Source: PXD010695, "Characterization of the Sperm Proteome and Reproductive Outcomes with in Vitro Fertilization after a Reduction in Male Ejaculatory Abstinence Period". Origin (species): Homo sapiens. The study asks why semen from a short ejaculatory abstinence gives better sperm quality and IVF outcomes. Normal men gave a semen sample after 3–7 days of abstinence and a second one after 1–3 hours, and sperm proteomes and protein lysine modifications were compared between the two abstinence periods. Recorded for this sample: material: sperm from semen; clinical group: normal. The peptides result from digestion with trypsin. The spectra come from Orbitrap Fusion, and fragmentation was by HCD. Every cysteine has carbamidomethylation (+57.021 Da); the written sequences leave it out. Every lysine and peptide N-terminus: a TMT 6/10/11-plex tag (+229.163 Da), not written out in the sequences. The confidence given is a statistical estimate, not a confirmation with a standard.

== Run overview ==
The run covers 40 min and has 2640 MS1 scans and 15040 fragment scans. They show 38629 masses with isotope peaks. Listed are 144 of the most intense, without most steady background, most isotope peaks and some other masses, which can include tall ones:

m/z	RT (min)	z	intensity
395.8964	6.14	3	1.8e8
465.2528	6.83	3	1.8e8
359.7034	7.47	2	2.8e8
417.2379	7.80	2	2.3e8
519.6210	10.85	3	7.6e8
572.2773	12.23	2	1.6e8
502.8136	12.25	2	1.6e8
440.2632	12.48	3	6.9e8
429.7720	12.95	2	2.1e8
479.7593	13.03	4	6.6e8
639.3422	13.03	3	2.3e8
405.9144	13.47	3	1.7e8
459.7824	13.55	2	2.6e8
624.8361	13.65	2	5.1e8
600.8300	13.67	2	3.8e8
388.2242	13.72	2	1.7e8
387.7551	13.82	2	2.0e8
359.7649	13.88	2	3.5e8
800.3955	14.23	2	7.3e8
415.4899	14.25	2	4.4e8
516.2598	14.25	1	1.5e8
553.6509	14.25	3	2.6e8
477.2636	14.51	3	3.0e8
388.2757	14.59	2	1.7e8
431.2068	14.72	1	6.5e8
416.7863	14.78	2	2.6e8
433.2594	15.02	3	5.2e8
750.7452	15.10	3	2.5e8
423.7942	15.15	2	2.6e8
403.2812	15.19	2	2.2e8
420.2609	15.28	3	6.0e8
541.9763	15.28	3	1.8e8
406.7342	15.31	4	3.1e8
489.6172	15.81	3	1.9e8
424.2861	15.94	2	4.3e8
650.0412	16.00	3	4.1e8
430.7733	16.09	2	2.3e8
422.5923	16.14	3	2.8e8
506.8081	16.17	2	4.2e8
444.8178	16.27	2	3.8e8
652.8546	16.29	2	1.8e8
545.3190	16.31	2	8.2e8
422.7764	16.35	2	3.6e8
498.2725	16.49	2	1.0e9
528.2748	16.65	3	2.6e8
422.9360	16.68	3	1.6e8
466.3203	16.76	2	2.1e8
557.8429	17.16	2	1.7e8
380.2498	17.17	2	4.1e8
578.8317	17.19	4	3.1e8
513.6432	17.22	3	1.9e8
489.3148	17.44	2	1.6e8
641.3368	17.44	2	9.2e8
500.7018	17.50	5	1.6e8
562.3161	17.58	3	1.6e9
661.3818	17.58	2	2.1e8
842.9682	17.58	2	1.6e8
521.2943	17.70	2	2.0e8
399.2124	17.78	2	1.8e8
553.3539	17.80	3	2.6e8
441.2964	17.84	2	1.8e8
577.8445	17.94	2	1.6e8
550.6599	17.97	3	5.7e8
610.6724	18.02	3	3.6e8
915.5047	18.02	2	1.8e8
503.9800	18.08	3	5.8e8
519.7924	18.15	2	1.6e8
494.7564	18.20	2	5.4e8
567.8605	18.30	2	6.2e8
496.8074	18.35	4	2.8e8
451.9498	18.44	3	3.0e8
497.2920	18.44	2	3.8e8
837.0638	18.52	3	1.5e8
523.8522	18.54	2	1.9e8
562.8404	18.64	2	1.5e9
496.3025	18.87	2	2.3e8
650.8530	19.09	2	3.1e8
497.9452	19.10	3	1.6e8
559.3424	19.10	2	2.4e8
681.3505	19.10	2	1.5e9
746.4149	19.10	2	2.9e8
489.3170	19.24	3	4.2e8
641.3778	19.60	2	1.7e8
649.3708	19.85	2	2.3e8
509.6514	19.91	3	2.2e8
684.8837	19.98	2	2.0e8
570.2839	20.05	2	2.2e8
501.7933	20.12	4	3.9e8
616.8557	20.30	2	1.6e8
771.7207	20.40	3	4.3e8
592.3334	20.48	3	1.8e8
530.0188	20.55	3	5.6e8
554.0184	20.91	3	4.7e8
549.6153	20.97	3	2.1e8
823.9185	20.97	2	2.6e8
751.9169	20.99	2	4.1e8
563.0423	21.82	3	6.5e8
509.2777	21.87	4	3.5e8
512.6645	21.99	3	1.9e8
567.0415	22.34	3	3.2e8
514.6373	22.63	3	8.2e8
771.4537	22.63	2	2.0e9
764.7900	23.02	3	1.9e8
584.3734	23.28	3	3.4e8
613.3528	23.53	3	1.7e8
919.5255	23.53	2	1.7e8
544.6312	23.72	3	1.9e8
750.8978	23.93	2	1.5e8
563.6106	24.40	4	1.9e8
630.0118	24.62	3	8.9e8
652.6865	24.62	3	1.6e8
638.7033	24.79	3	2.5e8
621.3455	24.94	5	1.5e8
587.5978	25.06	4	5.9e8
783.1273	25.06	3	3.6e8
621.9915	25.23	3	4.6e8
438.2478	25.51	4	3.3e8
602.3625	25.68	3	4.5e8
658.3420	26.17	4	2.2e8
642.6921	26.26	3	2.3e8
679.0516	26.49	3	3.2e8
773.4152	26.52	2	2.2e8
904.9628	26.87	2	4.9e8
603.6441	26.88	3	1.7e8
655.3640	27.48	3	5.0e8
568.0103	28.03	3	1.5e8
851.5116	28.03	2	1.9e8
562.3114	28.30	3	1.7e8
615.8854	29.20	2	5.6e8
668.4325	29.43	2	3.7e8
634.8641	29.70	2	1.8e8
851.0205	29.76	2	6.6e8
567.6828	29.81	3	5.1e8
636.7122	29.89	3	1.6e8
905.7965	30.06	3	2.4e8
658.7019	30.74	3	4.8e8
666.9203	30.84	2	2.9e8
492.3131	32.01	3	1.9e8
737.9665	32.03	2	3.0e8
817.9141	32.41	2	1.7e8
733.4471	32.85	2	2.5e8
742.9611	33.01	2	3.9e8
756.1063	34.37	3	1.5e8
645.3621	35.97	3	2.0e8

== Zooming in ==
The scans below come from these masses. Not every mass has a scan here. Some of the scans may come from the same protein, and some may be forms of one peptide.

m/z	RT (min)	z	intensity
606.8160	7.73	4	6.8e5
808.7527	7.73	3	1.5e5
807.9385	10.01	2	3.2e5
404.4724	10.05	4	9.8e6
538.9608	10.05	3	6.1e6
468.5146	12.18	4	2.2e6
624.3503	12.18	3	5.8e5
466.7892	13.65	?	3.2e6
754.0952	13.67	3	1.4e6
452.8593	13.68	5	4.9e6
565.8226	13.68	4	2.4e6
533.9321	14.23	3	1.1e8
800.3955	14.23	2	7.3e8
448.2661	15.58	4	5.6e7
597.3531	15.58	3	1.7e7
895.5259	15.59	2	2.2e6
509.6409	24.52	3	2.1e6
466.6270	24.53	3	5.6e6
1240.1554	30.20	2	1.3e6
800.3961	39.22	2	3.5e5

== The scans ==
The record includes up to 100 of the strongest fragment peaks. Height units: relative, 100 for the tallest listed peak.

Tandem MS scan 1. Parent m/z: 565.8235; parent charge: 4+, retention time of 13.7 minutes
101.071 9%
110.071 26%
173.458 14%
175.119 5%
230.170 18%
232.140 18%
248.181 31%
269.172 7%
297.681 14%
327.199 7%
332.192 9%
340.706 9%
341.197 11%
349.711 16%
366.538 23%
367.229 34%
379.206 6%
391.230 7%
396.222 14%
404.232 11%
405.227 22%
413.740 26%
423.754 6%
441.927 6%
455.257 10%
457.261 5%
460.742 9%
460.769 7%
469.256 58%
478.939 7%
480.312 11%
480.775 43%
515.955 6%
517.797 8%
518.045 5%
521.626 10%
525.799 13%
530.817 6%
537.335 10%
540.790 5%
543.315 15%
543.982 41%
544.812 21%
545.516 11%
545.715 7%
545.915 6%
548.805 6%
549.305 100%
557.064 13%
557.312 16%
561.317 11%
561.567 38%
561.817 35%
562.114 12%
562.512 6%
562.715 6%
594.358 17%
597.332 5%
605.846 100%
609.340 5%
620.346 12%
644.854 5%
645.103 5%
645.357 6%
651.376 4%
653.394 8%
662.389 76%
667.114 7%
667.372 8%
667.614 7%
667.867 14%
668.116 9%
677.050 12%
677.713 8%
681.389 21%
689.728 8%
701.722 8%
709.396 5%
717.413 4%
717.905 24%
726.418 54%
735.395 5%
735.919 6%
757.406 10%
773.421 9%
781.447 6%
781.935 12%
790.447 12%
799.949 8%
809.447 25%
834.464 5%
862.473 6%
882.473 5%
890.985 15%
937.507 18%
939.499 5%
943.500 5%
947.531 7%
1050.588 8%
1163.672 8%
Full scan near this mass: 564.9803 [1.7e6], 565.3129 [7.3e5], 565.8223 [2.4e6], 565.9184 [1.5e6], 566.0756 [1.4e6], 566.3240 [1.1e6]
Putative peptide: HLGGSQQLLHNKQEGR
Probability correct: 0.99
Fragment assignments: 605.846 y8^2; 549.305 y7^2; 662.389 y9^2; 469.256 b7^2; 726.418 y10^2; 480.775 y6^2; 561.567 precursor-NH3^4; 561.817 precursor-NH3^4 13C; 367.229 b1; 110.071 immonium H; 809.447 b6; 717.905 y10-NH3^2; 366.538 y7^3; 405.227 b6^2; 681.389 b5; 232.140 y2; 230.170 intact tag; 937.507 b7; 594.358 b4; 890.985 y14^2; 297.681 b4^2; 396.222 b6-H2O^2; 525.799 b8^2; 677.050 b14^3; 781.935 y11-NH3^2; 790.447 y11^2; 480.312 b2; 341.197 b5^2; 404.232 y8^3; 561.317 precursor-H2O^4; 537.335 b3; 332.192 b5-H2O^2; 101.071 immonium Q; 460.742 b7-NH3^2; 653.394 a5; 1163.672 b9; 1050.588 b8; 947.531 y15^2; 269.172 b3^2; 441.927 y9^3; 862.473 y13^2; 423.754 y5^2; 781.447 y11-H2O^2; 540.790 y7-NH3^2; 175.119 y1; 597.332 y8-NH3^2; 882.473 y14-NH3^2; 717.413 y10-H2O^2

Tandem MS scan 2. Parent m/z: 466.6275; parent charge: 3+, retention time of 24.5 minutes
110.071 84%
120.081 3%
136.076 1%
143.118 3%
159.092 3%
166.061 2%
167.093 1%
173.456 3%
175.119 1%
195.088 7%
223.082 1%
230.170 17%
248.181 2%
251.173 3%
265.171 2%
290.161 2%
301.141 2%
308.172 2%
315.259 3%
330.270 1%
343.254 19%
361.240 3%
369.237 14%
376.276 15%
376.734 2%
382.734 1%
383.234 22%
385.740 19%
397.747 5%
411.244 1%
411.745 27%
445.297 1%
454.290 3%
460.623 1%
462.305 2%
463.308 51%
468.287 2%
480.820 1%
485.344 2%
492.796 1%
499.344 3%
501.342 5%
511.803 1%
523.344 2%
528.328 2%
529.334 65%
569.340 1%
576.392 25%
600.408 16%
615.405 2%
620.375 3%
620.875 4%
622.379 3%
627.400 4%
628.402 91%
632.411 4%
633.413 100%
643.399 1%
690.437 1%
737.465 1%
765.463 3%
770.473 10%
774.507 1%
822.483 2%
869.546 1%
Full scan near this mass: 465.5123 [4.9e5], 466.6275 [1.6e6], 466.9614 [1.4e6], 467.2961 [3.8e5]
Putative peptide: LWVHGLSK
Probability correct: 0.99
Fragment assignments: 633.413 y4; 628.402 b3; 110.071 immonium H; 529.334 b2; 463.308 y2; 411.745 b5^2; 576.392 y3; 383.234 b4^2; 385.740 y5^2; 343.254 b1; 230.170 intact tag; 600.408 a3; 376.276 y1; 770.473 y5; 195.088 HG internal; 501.342 a2; 315.259 a1; 159.092 immonium W; 765.463 b4; 822.483 b5; 615.405 y4-H2O; 376.734 y5-H2O^2; 308.172 HGL internal; 468.287 b6^2; 445.297 y2-H2O; 460.623 precursor-H2O^3; 737.465 a4; 511.803 b7^2; 869.546 y6; 167.093 HG-CO internal

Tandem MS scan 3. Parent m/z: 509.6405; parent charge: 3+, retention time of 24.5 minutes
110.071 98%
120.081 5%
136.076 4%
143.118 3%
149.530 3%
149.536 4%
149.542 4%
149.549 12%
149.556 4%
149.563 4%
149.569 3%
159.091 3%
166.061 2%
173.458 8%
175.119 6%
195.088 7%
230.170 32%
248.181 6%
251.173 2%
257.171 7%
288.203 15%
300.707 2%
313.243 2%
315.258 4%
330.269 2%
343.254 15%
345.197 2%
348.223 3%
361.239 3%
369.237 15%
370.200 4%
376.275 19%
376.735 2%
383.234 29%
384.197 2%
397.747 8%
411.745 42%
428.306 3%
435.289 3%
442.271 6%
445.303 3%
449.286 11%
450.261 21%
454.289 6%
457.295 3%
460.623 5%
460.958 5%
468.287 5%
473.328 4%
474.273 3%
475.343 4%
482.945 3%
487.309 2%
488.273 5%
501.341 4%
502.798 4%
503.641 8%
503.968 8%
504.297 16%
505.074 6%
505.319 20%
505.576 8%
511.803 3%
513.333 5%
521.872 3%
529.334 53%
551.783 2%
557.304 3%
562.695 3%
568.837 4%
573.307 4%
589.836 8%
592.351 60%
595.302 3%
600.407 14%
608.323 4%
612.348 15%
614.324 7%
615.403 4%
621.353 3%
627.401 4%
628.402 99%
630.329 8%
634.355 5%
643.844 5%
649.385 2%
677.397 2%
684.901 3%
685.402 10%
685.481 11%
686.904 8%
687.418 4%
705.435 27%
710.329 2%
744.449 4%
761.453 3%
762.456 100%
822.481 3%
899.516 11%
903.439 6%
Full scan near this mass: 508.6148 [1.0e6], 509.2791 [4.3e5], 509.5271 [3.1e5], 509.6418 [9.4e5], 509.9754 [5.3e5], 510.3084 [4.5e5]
Compared with scan 2, the neutral mass is about 129.04 Da heavier. Recurring here: that scan's b1, b2, b3, b4^2, b5, b5^2, b6^2 and b7^2. Moved by the same mass: that scan's y1 to 505.319 (y2 here), y2 to 592.351 (y3 here), y3 to 705.435 (y4 here), y4 to 762.456 (y5 here), y5 to 899.516 (y6 here).
Putative peptide: LWVHGLSKE
Probability correct: 0.99
Fragment assignments: 762.456 y5; 628.402 b3; 110.071 immonium H; 592.351 y3; 529.334 b2; 411.745 b5^2; 230.170 intact tag; 383.234 b4^2; 705.435 y4; 450.261 y6^2; 505.319 y2; 343.254 b1; 600.407 a3; 899.516 y6; 503.641 precursor-H2O^3; 503.968 precursor-NH3^3; 195.088 HG internal; 468.287 b6^2; 501.341 a2; 744.449 y5-H2O; 315.258 a1; 615.403 GLSK internal; 687.418 y4-H2O; 502.798 b7-H2O^2; 159.091 immonium W; 511.803 b7^2; 822.481 b5; 487.309 y2-H2O

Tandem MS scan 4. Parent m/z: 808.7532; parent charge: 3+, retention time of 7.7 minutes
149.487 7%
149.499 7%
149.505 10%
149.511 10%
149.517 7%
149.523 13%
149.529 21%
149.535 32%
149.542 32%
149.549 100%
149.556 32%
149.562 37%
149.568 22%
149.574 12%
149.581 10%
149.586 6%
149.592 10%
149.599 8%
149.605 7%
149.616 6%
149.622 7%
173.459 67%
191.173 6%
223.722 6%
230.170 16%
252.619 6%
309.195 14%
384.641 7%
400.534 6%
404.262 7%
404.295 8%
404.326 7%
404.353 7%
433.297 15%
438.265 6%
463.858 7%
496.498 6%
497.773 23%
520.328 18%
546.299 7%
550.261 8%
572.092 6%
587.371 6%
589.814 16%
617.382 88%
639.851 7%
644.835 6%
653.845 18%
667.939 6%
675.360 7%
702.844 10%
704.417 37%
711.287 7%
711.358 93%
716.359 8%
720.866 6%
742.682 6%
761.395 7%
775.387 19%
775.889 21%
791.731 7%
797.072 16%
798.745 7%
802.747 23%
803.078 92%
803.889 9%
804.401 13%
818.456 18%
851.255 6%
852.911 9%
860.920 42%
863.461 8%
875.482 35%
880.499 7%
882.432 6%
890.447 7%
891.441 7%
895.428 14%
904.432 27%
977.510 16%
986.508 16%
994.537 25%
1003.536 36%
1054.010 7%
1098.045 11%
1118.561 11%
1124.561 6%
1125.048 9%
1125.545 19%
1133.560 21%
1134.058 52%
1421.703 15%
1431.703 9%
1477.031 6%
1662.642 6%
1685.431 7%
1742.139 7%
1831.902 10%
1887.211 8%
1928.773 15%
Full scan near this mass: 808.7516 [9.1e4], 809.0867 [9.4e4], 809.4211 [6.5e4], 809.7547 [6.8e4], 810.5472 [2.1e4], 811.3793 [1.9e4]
Putative peptide: AHRGTQNPSQDQGNSPSGK
Probability correct: 0.99
Fragment assignments: 711.358 b11^2; 803.078 precursor-NH3^3; 617.382 y4; 860.920 b14^2; 704.417 y5; 1003.536 y8; 875.482 y7; 904.432 b15^2; 994.537 b7; 497.773 b7^2; 802.747 precursor-H2O^3; 775.889 b12^2 13C; 775.387 b12^2; 520.328 y3; 818.456 y6; 653.845 b10^2; 977.510 b7-NH3; 986.508 y8-NH3; 230.170 intact tag; 589.814 b9^2; 433.297 y2; 1421.703 b11; 895.428 b15-H2O^2; 309.195 y4^2; 1118.561 y9; 702.844 b11-NH3^2; 863.461 b6-NH3; 546.299 b8^2; 1054.010 y18-NH3^2; 880.499 b6; 644.835 b10-H2O^2; 438.265 b2

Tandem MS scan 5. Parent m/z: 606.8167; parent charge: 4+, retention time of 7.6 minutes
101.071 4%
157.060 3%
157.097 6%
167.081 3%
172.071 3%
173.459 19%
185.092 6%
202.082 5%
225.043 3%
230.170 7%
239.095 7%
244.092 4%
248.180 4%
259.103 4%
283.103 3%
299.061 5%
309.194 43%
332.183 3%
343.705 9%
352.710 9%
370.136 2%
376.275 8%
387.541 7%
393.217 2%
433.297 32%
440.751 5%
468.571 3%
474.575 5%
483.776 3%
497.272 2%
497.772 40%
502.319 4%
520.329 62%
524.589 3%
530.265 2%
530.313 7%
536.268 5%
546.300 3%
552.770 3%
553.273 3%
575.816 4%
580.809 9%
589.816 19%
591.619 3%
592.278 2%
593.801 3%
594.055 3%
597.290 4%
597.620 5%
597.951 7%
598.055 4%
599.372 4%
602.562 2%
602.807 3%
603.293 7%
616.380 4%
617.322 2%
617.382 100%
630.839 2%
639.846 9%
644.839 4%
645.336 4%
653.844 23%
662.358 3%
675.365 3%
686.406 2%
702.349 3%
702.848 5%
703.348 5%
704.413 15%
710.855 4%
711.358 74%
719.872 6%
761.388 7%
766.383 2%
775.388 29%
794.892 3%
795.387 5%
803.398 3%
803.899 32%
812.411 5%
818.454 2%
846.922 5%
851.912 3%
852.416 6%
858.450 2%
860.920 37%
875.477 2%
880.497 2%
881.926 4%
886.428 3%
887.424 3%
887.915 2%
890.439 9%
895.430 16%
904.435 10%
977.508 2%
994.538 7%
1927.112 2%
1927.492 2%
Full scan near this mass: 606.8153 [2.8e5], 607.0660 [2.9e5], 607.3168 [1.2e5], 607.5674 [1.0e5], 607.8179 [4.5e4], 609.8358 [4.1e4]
Same neutral mass as scan 4, in a different charge state and at about the same time. Recurring here: that scan's b15^2, y2, y3, y4, y4^2, y5, y6 and y7.
Putative peptide: AHRGTQNPSQDQGNSPSGK
Probability correct: 0.99
Fragment assignments: 617.382 y4; 711.358 b11^2; 520.329 y3; 309.194 y4^2; 497.772 b7^2; 860.920 b14^2; 433.297 y2; 803.899 b13^2; 775.388 b12^2; 653.844 b10^2; 589.816 b9^2; 895.430 b15-H2O^2; 704.413 y5; 904.435 b15^2; 343.705 y5-H2O^2; 580.809 b9-H2O^2; 352.710 y5^2; 376.275 y1; 994.538 b7; 603.293 b15^3; 230.170 intact tag; 157.097 PS-CO internal; 185.092 PS internal; 852.416 b14-H2O^2 13C; 440.751 b6^2; 703.348 b11-NH3^2 13C; 474.575 b11^3; 702.848 b11-NH3^2; 202.082 NS internal; 536.268 b13^3; 795.387 b13-NH3^2; 599.372 y4-H2O; 645.336 b10-NH3^2; 644.839 b10-H2O^2; 502.319 y3-H2O; 244.092 QD internal; 101.071 immonium Q; 259.103 GNS internal; 546.300 b8^2; 602.807 precursor-NH3^4 13C; 851.912 b14-H2O^2; 172.071 GN internal; 887.424 y15^2; 702.349 b11-H2O^2; 794.892 b13-H2O^2; 167.081 PS-H2O internal; 332.183 b7^3; 602.562 precursor-NH3^4; 977.508 b7-NH3; 880.497 b6; 858.450 y7-NH3; 686.406 y5-H2O; 766.383 b12-H2O^2; 875.477 y7; 818.454 y6

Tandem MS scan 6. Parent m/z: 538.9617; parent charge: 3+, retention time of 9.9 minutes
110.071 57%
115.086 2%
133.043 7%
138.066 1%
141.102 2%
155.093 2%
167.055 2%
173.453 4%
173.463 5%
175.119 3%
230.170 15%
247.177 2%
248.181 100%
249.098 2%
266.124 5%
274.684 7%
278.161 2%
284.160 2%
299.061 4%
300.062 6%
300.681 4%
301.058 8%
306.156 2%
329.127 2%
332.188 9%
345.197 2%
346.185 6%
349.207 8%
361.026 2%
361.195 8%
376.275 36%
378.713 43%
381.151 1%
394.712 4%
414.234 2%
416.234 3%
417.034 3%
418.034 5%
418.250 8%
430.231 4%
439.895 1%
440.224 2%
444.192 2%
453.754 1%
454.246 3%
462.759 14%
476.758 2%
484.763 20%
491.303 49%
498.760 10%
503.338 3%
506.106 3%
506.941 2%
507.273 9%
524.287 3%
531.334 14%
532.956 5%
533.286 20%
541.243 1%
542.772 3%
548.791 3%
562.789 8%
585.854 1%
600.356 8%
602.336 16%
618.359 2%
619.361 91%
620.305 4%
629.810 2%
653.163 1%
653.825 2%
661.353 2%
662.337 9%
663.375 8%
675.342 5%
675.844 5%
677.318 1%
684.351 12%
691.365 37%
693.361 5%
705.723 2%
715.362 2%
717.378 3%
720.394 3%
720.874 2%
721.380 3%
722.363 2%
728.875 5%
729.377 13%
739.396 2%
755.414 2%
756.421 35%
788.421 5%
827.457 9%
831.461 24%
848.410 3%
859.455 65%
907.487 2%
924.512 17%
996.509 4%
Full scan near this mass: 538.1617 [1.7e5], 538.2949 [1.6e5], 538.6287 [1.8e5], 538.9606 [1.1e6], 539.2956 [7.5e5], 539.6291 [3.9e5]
Putative peptide: TSLCPAHQDK
Probability correct: 0.99
Fragment assignments: 619.361 y3; 859.455 b6; 110.071 immonium H; 491.303 y2; 378.713 y4^2; 691.365 b4; 376.275 y1; 756.421 y4; 831.461 a6; 533.286 precursor-NH3^3; 924.512 y6; 602.336 y3-NH3; 230.170 intact tag; 531.334 b3; 462.759 y6^2; 498.760 b7^2; 827.457 y5; 562.789 b8^2; 418.250 b2; 133.043 immonium C(cam); 788.421 b5; 532.956 precursor-H2O^3; 266.124 HQ internal; 620.305 b9^2; 996.509 b7; 542.772 y7^2; 503.338 a3; 454.246 y6-NH3^2; 306.156 PAH internal; 329.127 CPA internal; 414.234 y5^2; 739.396 y4-NH3; 907.487 y6-NH3; 381.151 HQD internal; 453.754 y6-H2O^2

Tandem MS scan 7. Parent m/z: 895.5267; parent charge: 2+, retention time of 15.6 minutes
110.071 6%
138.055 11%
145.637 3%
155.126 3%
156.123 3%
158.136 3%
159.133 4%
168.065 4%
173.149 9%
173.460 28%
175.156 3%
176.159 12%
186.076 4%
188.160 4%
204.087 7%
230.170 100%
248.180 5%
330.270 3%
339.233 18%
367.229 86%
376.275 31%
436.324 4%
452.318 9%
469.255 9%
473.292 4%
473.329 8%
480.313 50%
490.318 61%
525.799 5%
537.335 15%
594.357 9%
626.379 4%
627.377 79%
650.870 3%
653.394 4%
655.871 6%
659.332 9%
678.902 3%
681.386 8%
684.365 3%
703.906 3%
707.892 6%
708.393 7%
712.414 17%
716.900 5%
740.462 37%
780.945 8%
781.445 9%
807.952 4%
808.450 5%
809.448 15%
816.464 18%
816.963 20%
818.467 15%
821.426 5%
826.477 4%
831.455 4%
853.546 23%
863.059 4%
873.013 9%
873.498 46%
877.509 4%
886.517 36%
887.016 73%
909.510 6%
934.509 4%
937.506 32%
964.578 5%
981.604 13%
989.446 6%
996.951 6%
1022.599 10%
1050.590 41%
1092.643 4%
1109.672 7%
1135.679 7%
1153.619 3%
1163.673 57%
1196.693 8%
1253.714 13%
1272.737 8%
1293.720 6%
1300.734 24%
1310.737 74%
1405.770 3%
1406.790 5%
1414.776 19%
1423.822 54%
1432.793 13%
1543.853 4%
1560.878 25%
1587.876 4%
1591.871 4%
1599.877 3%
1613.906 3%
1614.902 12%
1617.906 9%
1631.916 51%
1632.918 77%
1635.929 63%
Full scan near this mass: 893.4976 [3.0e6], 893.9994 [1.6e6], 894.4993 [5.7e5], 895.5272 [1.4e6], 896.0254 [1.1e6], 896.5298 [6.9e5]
Relative to scan 1, the neutral mass is about 470.23 Da lighter. The peaks in common include scan 1's b4, b5, b6, b7, b7^2, b8, b8^2 and b9. Moved by the same mass, divided by the ion's charge: scan 1's y14^2 to 655.871 (y10^2 here), y15^2 to 712.414 (y11^2 here).
Putative peptide: HLGGSQQLLHNK
Probability correct: 0.99
Fragment assignments: 230.170 intact tag; 367.229 b1; 627.377 y3; 1310.737 y10; 887.016 precursor-NH3^2; 490.318 y2; 1163.673 b9; 1423.822 y11; 480.313 b2; 1050.590 b8; 740.462 y4; 886.517 precursor-H2O^2; 937.506 b7; 376.275 y1; 1300.734 b10; 853.546 y5; 1414.776 b11; 339.233 a1; 712.414 y11^2; 809.448 b6; 537.335 b3; 981.604 y6; 1253.714 y9; 1022.599 a8; 594.357 b4; 469.255 b7^2; 452.318 a2; 1196.693 y8; 1272.737 a10; 681.386 b5; 708.393 b11^2 13C; 1109.672 y7; 1135.679 a9; 110.071 immonium H; 707.892 b11^2; 1293.720 y10-NH3; 655.871 y10^2; 909.510 a7; 525.799 b8^2; 1406.790 y11-NH3; 964.578 y6-NH3; 653.394 a5; 1092.643 y7-NH3; 473.292 y2-NH3; 650.870 b10^2; 703.906 y11-NH3^2

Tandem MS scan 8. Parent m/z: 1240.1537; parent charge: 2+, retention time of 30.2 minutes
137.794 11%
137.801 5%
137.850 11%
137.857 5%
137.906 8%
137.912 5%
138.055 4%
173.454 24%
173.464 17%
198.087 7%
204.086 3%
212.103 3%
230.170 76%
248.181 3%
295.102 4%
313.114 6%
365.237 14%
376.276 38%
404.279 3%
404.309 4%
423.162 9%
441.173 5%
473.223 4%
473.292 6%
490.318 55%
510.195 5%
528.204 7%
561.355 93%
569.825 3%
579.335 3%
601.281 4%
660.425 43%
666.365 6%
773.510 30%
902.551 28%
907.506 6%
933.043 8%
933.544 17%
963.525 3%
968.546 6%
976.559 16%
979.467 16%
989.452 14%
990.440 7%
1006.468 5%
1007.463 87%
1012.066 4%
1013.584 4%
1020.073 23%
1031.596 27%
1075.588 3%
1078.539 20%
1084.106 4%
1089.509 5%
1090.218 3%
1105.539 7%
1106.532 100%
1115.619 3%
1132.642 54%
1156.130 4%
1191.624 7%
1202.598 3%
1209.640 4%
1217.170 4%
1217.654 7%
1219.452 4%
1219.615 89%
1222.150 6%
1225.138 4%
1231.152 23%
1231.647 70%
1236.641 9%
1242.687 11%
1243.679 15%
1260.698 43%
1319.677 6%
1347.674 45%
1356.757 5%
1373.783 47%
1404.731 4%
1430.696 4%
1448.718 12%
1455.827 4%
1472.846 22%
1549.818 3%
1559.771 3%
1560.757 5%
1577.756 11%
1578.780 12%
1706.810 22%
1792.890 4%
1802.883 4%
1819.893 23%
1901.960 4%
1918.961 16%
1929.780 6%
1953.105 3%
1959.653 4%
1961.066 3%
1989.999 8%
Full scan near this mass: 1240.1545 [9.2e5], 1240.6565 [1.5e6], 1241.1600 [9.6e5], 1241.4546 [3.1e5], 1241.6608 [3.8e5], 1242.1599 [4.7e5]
Putative peptide: Q[Ammonia-loss]GGSQSSYVLQTEELVANK
Probability correct: 0.35
Next best: QGGSQ[Ammonia-loss]SSYVLQTEELVANK (prob. 0.35)
Localization is not certain.
Fragment assignments (best match): 1106.532 b9; 561.355 y3; 1219.615 b10; 1007.463 b8; 230.170 intact tag; 1231.647 precursor-NH3^2; 490.318 y2; 1132.642 y8; 1373.783 y10; 1347.674 b11; 1260.698 y9; 660.425 y4; 376.276 y1; 773.510 y5; 902.551 y6; 1031.596 y7; 1819.893 b15; 1231.152 precursor-H2O^2; 1472.846 y11; 1706.810 b14; 1078.539 a9; 979.467 a8; 1918.961 b16; 1243.679 y9-NH3; 989.452 b8-H2O; 1448.718 b12; 1577.756 b13; 1242.687 y9-H2O; 1989.999 b17; 1191.624 a10; 990.440 b8-NH3; 473.292 y2-NH3; 1319.677 a11; 1356.757 y10-NH3; 1089.509 b9-NH3; 1013.584 y7-H2O; 473.223 TEEL internal; 1455.827 y11-NH3; 1202.598 b10-NH3; 1115.619 y8-NH3

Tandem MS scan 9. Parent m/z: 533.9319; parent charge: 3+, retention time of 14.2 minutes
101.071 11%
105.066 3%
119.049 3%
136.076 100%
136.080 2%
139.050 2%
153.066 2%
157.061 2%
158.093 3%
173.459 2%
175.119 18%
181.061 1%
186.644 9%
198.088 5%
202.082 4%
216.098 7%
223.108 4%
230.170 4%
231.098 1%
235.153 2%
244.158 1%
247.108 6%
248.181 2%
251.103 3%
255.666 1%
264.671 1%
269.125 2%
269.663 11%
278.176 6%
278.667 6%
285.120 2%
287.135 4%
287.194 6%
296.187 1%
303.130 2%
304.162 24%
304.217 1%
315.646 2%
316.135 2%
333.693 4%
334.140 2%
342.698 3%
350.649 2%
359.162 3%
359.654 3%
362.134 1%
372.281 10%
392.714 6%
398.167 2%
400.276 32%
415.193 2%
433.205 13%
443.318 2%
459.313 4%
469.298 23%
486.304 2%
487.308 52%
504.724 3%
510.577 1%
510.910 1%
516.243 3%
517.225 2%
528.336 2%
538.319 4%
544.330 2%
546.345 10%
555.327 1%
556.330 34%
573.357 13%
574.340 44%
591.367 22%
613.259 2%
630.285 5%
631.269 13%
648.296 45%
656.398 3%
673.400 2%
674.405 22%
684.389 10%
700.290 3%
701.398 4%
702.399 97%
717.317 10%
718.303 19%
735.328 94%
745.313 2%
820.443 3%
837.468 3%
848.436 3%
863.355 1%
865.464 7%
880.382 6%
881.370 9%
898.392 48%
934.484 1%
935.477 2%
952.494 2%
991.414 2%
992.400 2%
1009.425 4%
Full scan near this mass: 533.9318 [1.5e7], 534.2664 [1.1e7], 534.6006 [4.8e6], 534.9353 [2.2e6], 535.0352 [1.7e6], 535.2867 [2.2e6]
Putative peptide: GISSQYSNTEER
Probability correct: 0.99
Fragment assignments: 136.076 immonium Y; 702.399 b5; 735.328 y6; 487.308 b3; 898.392 y7; 648.296 y5; 574.340 b4; 556.330 b4-H2O; 400.276 b2; 304.162 y2; 469.298 b3-H2O; 674.405 a5; 718.303 y6-NH3; 175.119 y1; 631.269 y5-NH3; 433.205 y3; 101.071 immonium Q; 546.345 a4; 684.389 b5-H2O; 372.281 a2; 717.317 y6-H2O; 881.370 y7-NH3; 865.464 b6; 216.098 SQ internal; 880.382 y7-H2O; 287.194 b1; 198.088 SQ-H2O internal; 630.285 y5-H2O; 459.313 a3; 223.108 YS-CO internal; 1009.425 y8-NH3; 287.135 y2-NH3; 202.082 SN internal; 230.170 intact tag; 251.103 YS internal; 359.654 y6-NH3^2; 516.243 y4-H2O; 504.724 y8-H2O^2; 837.468 a6; 848.436 b6-NH3; 158.093 y1-NH3; 359.162 y6-H2O^2; 315.646 y5-H2O^2; 285.120 SSQ-H2O internal; 303.130 SSQ internal; 415.193 y3-H2O; 952.494 b7; 316.135 y5-NH3^2; 517.225 y4-NH3; 231.098 TE internal; 934.484 b7-H2O

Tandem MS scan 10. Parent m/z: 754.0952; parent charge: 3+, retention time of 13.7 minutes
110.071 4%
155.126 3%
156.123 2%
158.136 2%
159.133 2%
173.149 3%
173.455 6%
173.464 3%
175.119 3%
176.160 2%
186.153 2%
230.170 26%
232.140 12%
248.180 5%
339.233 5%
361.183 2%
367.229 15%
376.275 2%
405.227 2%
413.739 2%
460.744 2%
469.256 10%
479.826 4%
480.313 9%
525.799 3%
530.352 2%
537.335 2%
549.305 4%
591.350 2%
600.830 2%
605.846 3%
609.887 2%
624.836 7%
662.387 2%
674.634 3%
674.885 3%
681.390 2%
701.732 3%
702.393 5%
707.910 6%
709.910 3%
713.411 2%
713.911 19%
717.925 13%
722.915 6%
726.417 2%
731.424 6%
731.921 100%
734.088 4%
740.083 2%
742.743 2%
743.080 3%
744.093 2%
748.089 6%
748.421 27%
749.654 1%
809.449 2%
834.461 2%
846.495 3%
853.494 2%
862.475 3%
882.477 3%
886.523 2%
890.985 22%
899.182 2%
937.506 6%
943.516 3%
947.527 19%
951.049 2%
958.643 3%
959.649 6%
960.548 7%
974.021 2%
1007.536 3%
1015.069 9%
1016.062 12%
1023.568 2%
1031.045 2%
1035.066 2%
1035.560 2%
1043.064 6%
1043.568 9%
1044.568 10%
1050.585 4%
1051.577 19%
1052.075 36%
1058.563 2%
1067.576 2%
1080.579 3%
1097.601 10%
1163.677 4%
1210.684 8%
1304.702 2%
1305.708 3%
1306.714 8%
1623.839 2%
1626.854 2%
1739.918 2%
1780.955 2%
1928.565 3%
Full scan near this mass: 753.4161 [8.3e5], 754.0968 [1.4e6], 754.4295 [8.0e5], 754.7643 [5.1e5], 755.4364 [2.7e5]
The same neutral mass as scan 1, at another charge and at about the same time. Recurring here: scan 1's y2, y7^2, y8^2, y9^2, y10^2, y13^2, y14^2 and y15^2.
Putative peptide: HLGGSQQLLHNKQEGR
Probability correct: 0.99
Fragment assignments: 748.421 precursor-NH3^3; 230.170 intact tag; 890.985 y14^2; 947.527 y15^2; 367.229 b1; 232.140 y2; 1097.601 y7; 469.256 b7^2; 480.313 b2; 1015.069 b14^2; 1210.684 y8; 960.548 y6; 748.089 precursor-H2O^3; 937.506 b7; 339.233 a1; 549.305 y7^2; 110.071 immonium H; 1163.677 b9; 1050.585 b8; 175.119 y1; 605.846 y8^2; 525.799 b8^2; 882.477 y14-NH3^2; 943.516 y6-NH3; 862.475 y13^2; 1080.579 y7-NH3; 846.495 y5; 1035.560 b15-NH3^2 13C; 809.449 b6; 1780.955 y14; 662.387 y9^2; 886.523 b12^2; 537.335 b3; 726.417 y10^2; 681.390 b5; 460.744 b7-NH3^2; 1035.066 b15-NH3^2; 361.183 y3; 405.227 b6^2

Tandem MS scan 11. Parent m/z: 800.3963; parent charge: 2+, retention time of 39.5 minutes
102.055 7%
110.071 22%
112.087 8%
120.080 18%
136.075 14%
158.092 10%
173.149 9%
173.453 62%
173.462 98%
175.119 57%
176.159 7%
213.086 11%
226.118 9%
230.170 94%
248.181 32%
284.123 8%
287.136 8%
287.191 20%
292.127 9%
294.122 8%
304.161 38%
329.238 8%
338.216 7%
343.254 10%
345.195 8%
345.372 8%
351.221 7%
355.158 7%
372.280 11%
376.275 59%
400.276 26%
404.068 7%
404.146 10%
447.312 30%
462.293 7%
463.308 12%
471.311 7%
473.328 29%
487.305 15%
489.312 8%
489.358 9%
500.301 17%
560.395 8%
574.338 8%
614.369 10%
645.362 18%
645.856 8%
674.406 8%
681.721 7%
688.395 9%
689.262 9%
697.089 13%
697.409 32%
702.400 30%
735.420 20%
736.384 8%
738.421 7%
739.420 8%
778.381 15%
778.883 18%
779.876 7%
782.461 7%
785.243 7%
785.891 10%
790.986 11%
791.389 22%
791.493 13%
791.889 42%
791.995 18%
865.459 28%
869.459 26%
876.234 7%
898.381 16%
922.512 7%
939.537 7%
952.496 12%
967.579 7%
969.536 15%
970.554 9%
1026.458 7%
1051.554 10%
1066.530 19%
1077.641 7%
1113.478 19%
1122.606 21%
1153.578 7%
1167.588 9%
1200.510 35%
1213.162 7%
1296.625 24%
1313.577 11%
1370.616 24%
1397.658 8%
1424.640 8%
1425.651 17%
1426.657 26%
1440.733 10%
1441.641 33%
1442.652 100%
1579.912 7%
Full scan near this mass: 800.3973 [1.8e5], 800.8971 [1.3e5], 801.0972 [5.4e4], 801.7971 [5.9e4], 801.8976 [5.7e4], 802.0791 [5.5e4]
Same neutral mass as scan 9, at another charge, but 25 min later. The peaks in common include scan 9's b3, b4, b5, b6, b7, y1, y2 and y7.
Putative peptide: GISSQYSNTEER
Probability correct: 0.99
Fragment assignments: 230.170 intact tag; 175.119 y1; 791.889 precursor-NH3^2; 304.161 y2; 1200.510 y10; 702.400 b5; 865.459 b6; 1426.657 b11 13C; 400.276 b2; 1296.625 b10; 791.389 precursor-H2O^2; 287.191 b1; 1066.530 b8; 1113.478 y9; 1425.651 b11; 898.381 y7; 487.305 b3; 136.075 immonium Y; 952.496 b7; 372.280 a2; 1313.577 y11; 158.092 y1-NH3; 1167.588 b9; 574.338 b4; 112.087 immonium R-NH3; 287.136 y2-NH3; 674.406 a5; 1026.458 y8; 102.055 immonium E

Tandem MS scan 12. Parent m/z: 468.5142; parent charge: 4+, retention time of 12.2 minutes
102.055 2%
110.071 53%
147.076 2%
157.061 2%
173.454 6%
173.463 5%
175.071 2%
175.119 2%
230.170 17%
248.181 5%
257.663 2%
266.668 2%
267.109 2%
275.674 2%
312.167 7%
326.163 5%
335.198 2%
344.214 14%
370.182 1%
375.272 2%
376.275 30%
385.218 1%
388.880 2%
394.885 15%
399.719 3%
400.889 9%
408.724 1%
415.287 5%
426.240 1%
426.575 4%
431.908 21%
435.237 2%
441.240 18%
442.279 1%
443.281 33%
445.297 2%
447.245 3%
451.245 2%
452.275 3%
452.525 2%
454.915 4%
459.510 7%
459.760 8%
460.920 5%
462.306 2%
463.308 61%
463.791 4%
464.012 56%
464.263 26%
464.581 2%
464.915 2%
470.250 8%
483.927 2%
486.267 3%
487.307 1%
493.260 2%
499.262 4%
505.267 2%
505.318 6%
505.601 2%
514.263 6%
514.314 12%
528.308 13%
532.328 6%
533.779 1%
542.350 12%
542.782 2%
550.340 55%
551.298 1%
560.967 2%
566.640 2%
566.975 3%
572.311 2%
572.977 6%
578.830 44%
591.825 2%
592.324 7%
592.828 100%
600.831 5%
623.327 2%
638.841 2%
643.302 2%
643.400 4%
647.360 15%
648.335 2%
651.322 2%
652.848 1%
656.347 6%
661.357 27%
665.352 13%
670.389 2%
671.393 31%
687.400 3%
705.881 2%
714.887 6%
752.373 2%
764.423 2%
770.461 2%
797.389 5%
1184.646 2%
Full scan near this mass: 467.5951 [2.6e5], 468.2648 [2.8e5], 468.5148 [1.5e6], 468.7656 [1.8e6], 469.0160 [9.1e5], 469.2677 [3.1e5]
Putative peptide: NVVEVREEHSSK
Probability correct: 0.99
Fragment assignments: 592.828 b8^2; 463.308 y2; 464.012 precursor-H2O^4; 550.340 y3; 110.071 immonium H; 443.281 b2; 671.393 b4; 376.275 y1; 661.357 b9^2; 464.263 precursor-NH3^4; 441.240 b9^3; 230.170 intact tag; 344.214 b1; 665.352 y9^2; 528.308 b7^2; 542.350 b3; 400.889 y8^3; 470.250 b10^3; 532.328 y3-H2O; 514.263 EVRE internal; 656.347 y9-H2O^2; 714.887 y10^2; 415.287 a2; 600.831 y8^2; 643.400 a4; 499.262 b11^3; 687.400 y4; 399.719 y5-H2O^2; 175.071 SS internal; 335.198 y4-H2O^2; 764.423 y11^2; 102.055 immonium E; 147.076 SS-CO internal; 705.881 y10-H2O^2; 591.825 y8-H2O^2; 445.297 y2-H2O; 275.674 y3^2; 157.061 SS-H2O internal; 266.668 y3-H2O^2; 770.461 b5; 542.782 y7-NH3^2; 1184.646 b8; 267.109 EH internal; 551.298 y7^2; 652.848 b9-NH3^2; 385.218 EVR internal; 408.724 y5^2

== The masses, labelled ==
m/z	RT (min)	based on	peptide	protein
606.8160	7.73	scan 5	AHRGTQNPSQDQGNSPSGK	SEMG1
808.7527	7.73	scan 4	AHRGTQNPSQDQGNSPSGK	SEMG1
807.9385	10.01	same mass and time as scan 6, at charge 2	TSLCPAHQDK	SEMG1
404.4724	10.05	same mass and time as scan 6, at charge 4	TSLCPAHQDK	SEMG1
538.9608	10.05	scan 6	TSLCPAHQDK	SEMG1
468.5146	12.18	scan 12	NVVEVREEHSSK	SEMG1
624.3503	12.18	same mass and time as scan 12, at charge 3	NVVEVREEHSSK	SEMG1
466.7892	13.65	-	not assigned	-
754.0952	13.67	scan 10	HLGGSQQLLHNKQEGR	SEMG1
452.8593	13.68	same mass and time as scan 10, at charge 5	HLGGSQQLLHNKQEGR	SEMG1
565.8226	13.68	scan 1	HLGGSQQLLHNKQEGR	SEMG1
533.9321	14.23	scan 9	GISSQYSNTEER	SEMG1
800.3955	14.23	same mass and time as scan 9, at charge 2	GISSQYSNTEER	SEMG1
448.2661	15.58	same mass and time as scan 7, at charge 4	HLGGSQQLLHNK	SEMG1
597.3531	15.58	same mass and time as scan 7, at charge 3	HLGGSQQLLHNK	SEMG1
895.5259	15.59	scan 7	HLGGSQQLLHNK	SEMG1
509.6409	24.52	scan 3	LWVHGLSKE	SEMG1 (or a close relative)
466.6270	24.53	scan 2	LWVHGLSK	SEMG1 (or a close relative)
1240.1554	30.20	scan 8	Q[Ammonia-loss]GGSQSSYVLQTEELVANK (only a guess)	SEMG1, if the peptide is right
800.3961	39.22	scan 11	GISSQYSNTEER	SEMG1

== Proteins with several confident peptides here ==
- Scans 1, 2, 3, 4, 5, 6, 7, 9, 10, 11 and 12: 8 peptides of Semenogelin-1 (SEMG1, P04279). These scans cover residues 99-114, 135-174, 222-233 and 236-245 of its 462 residues. 2 of the peptides could also come from a close relative. Scan 8 may belong here too.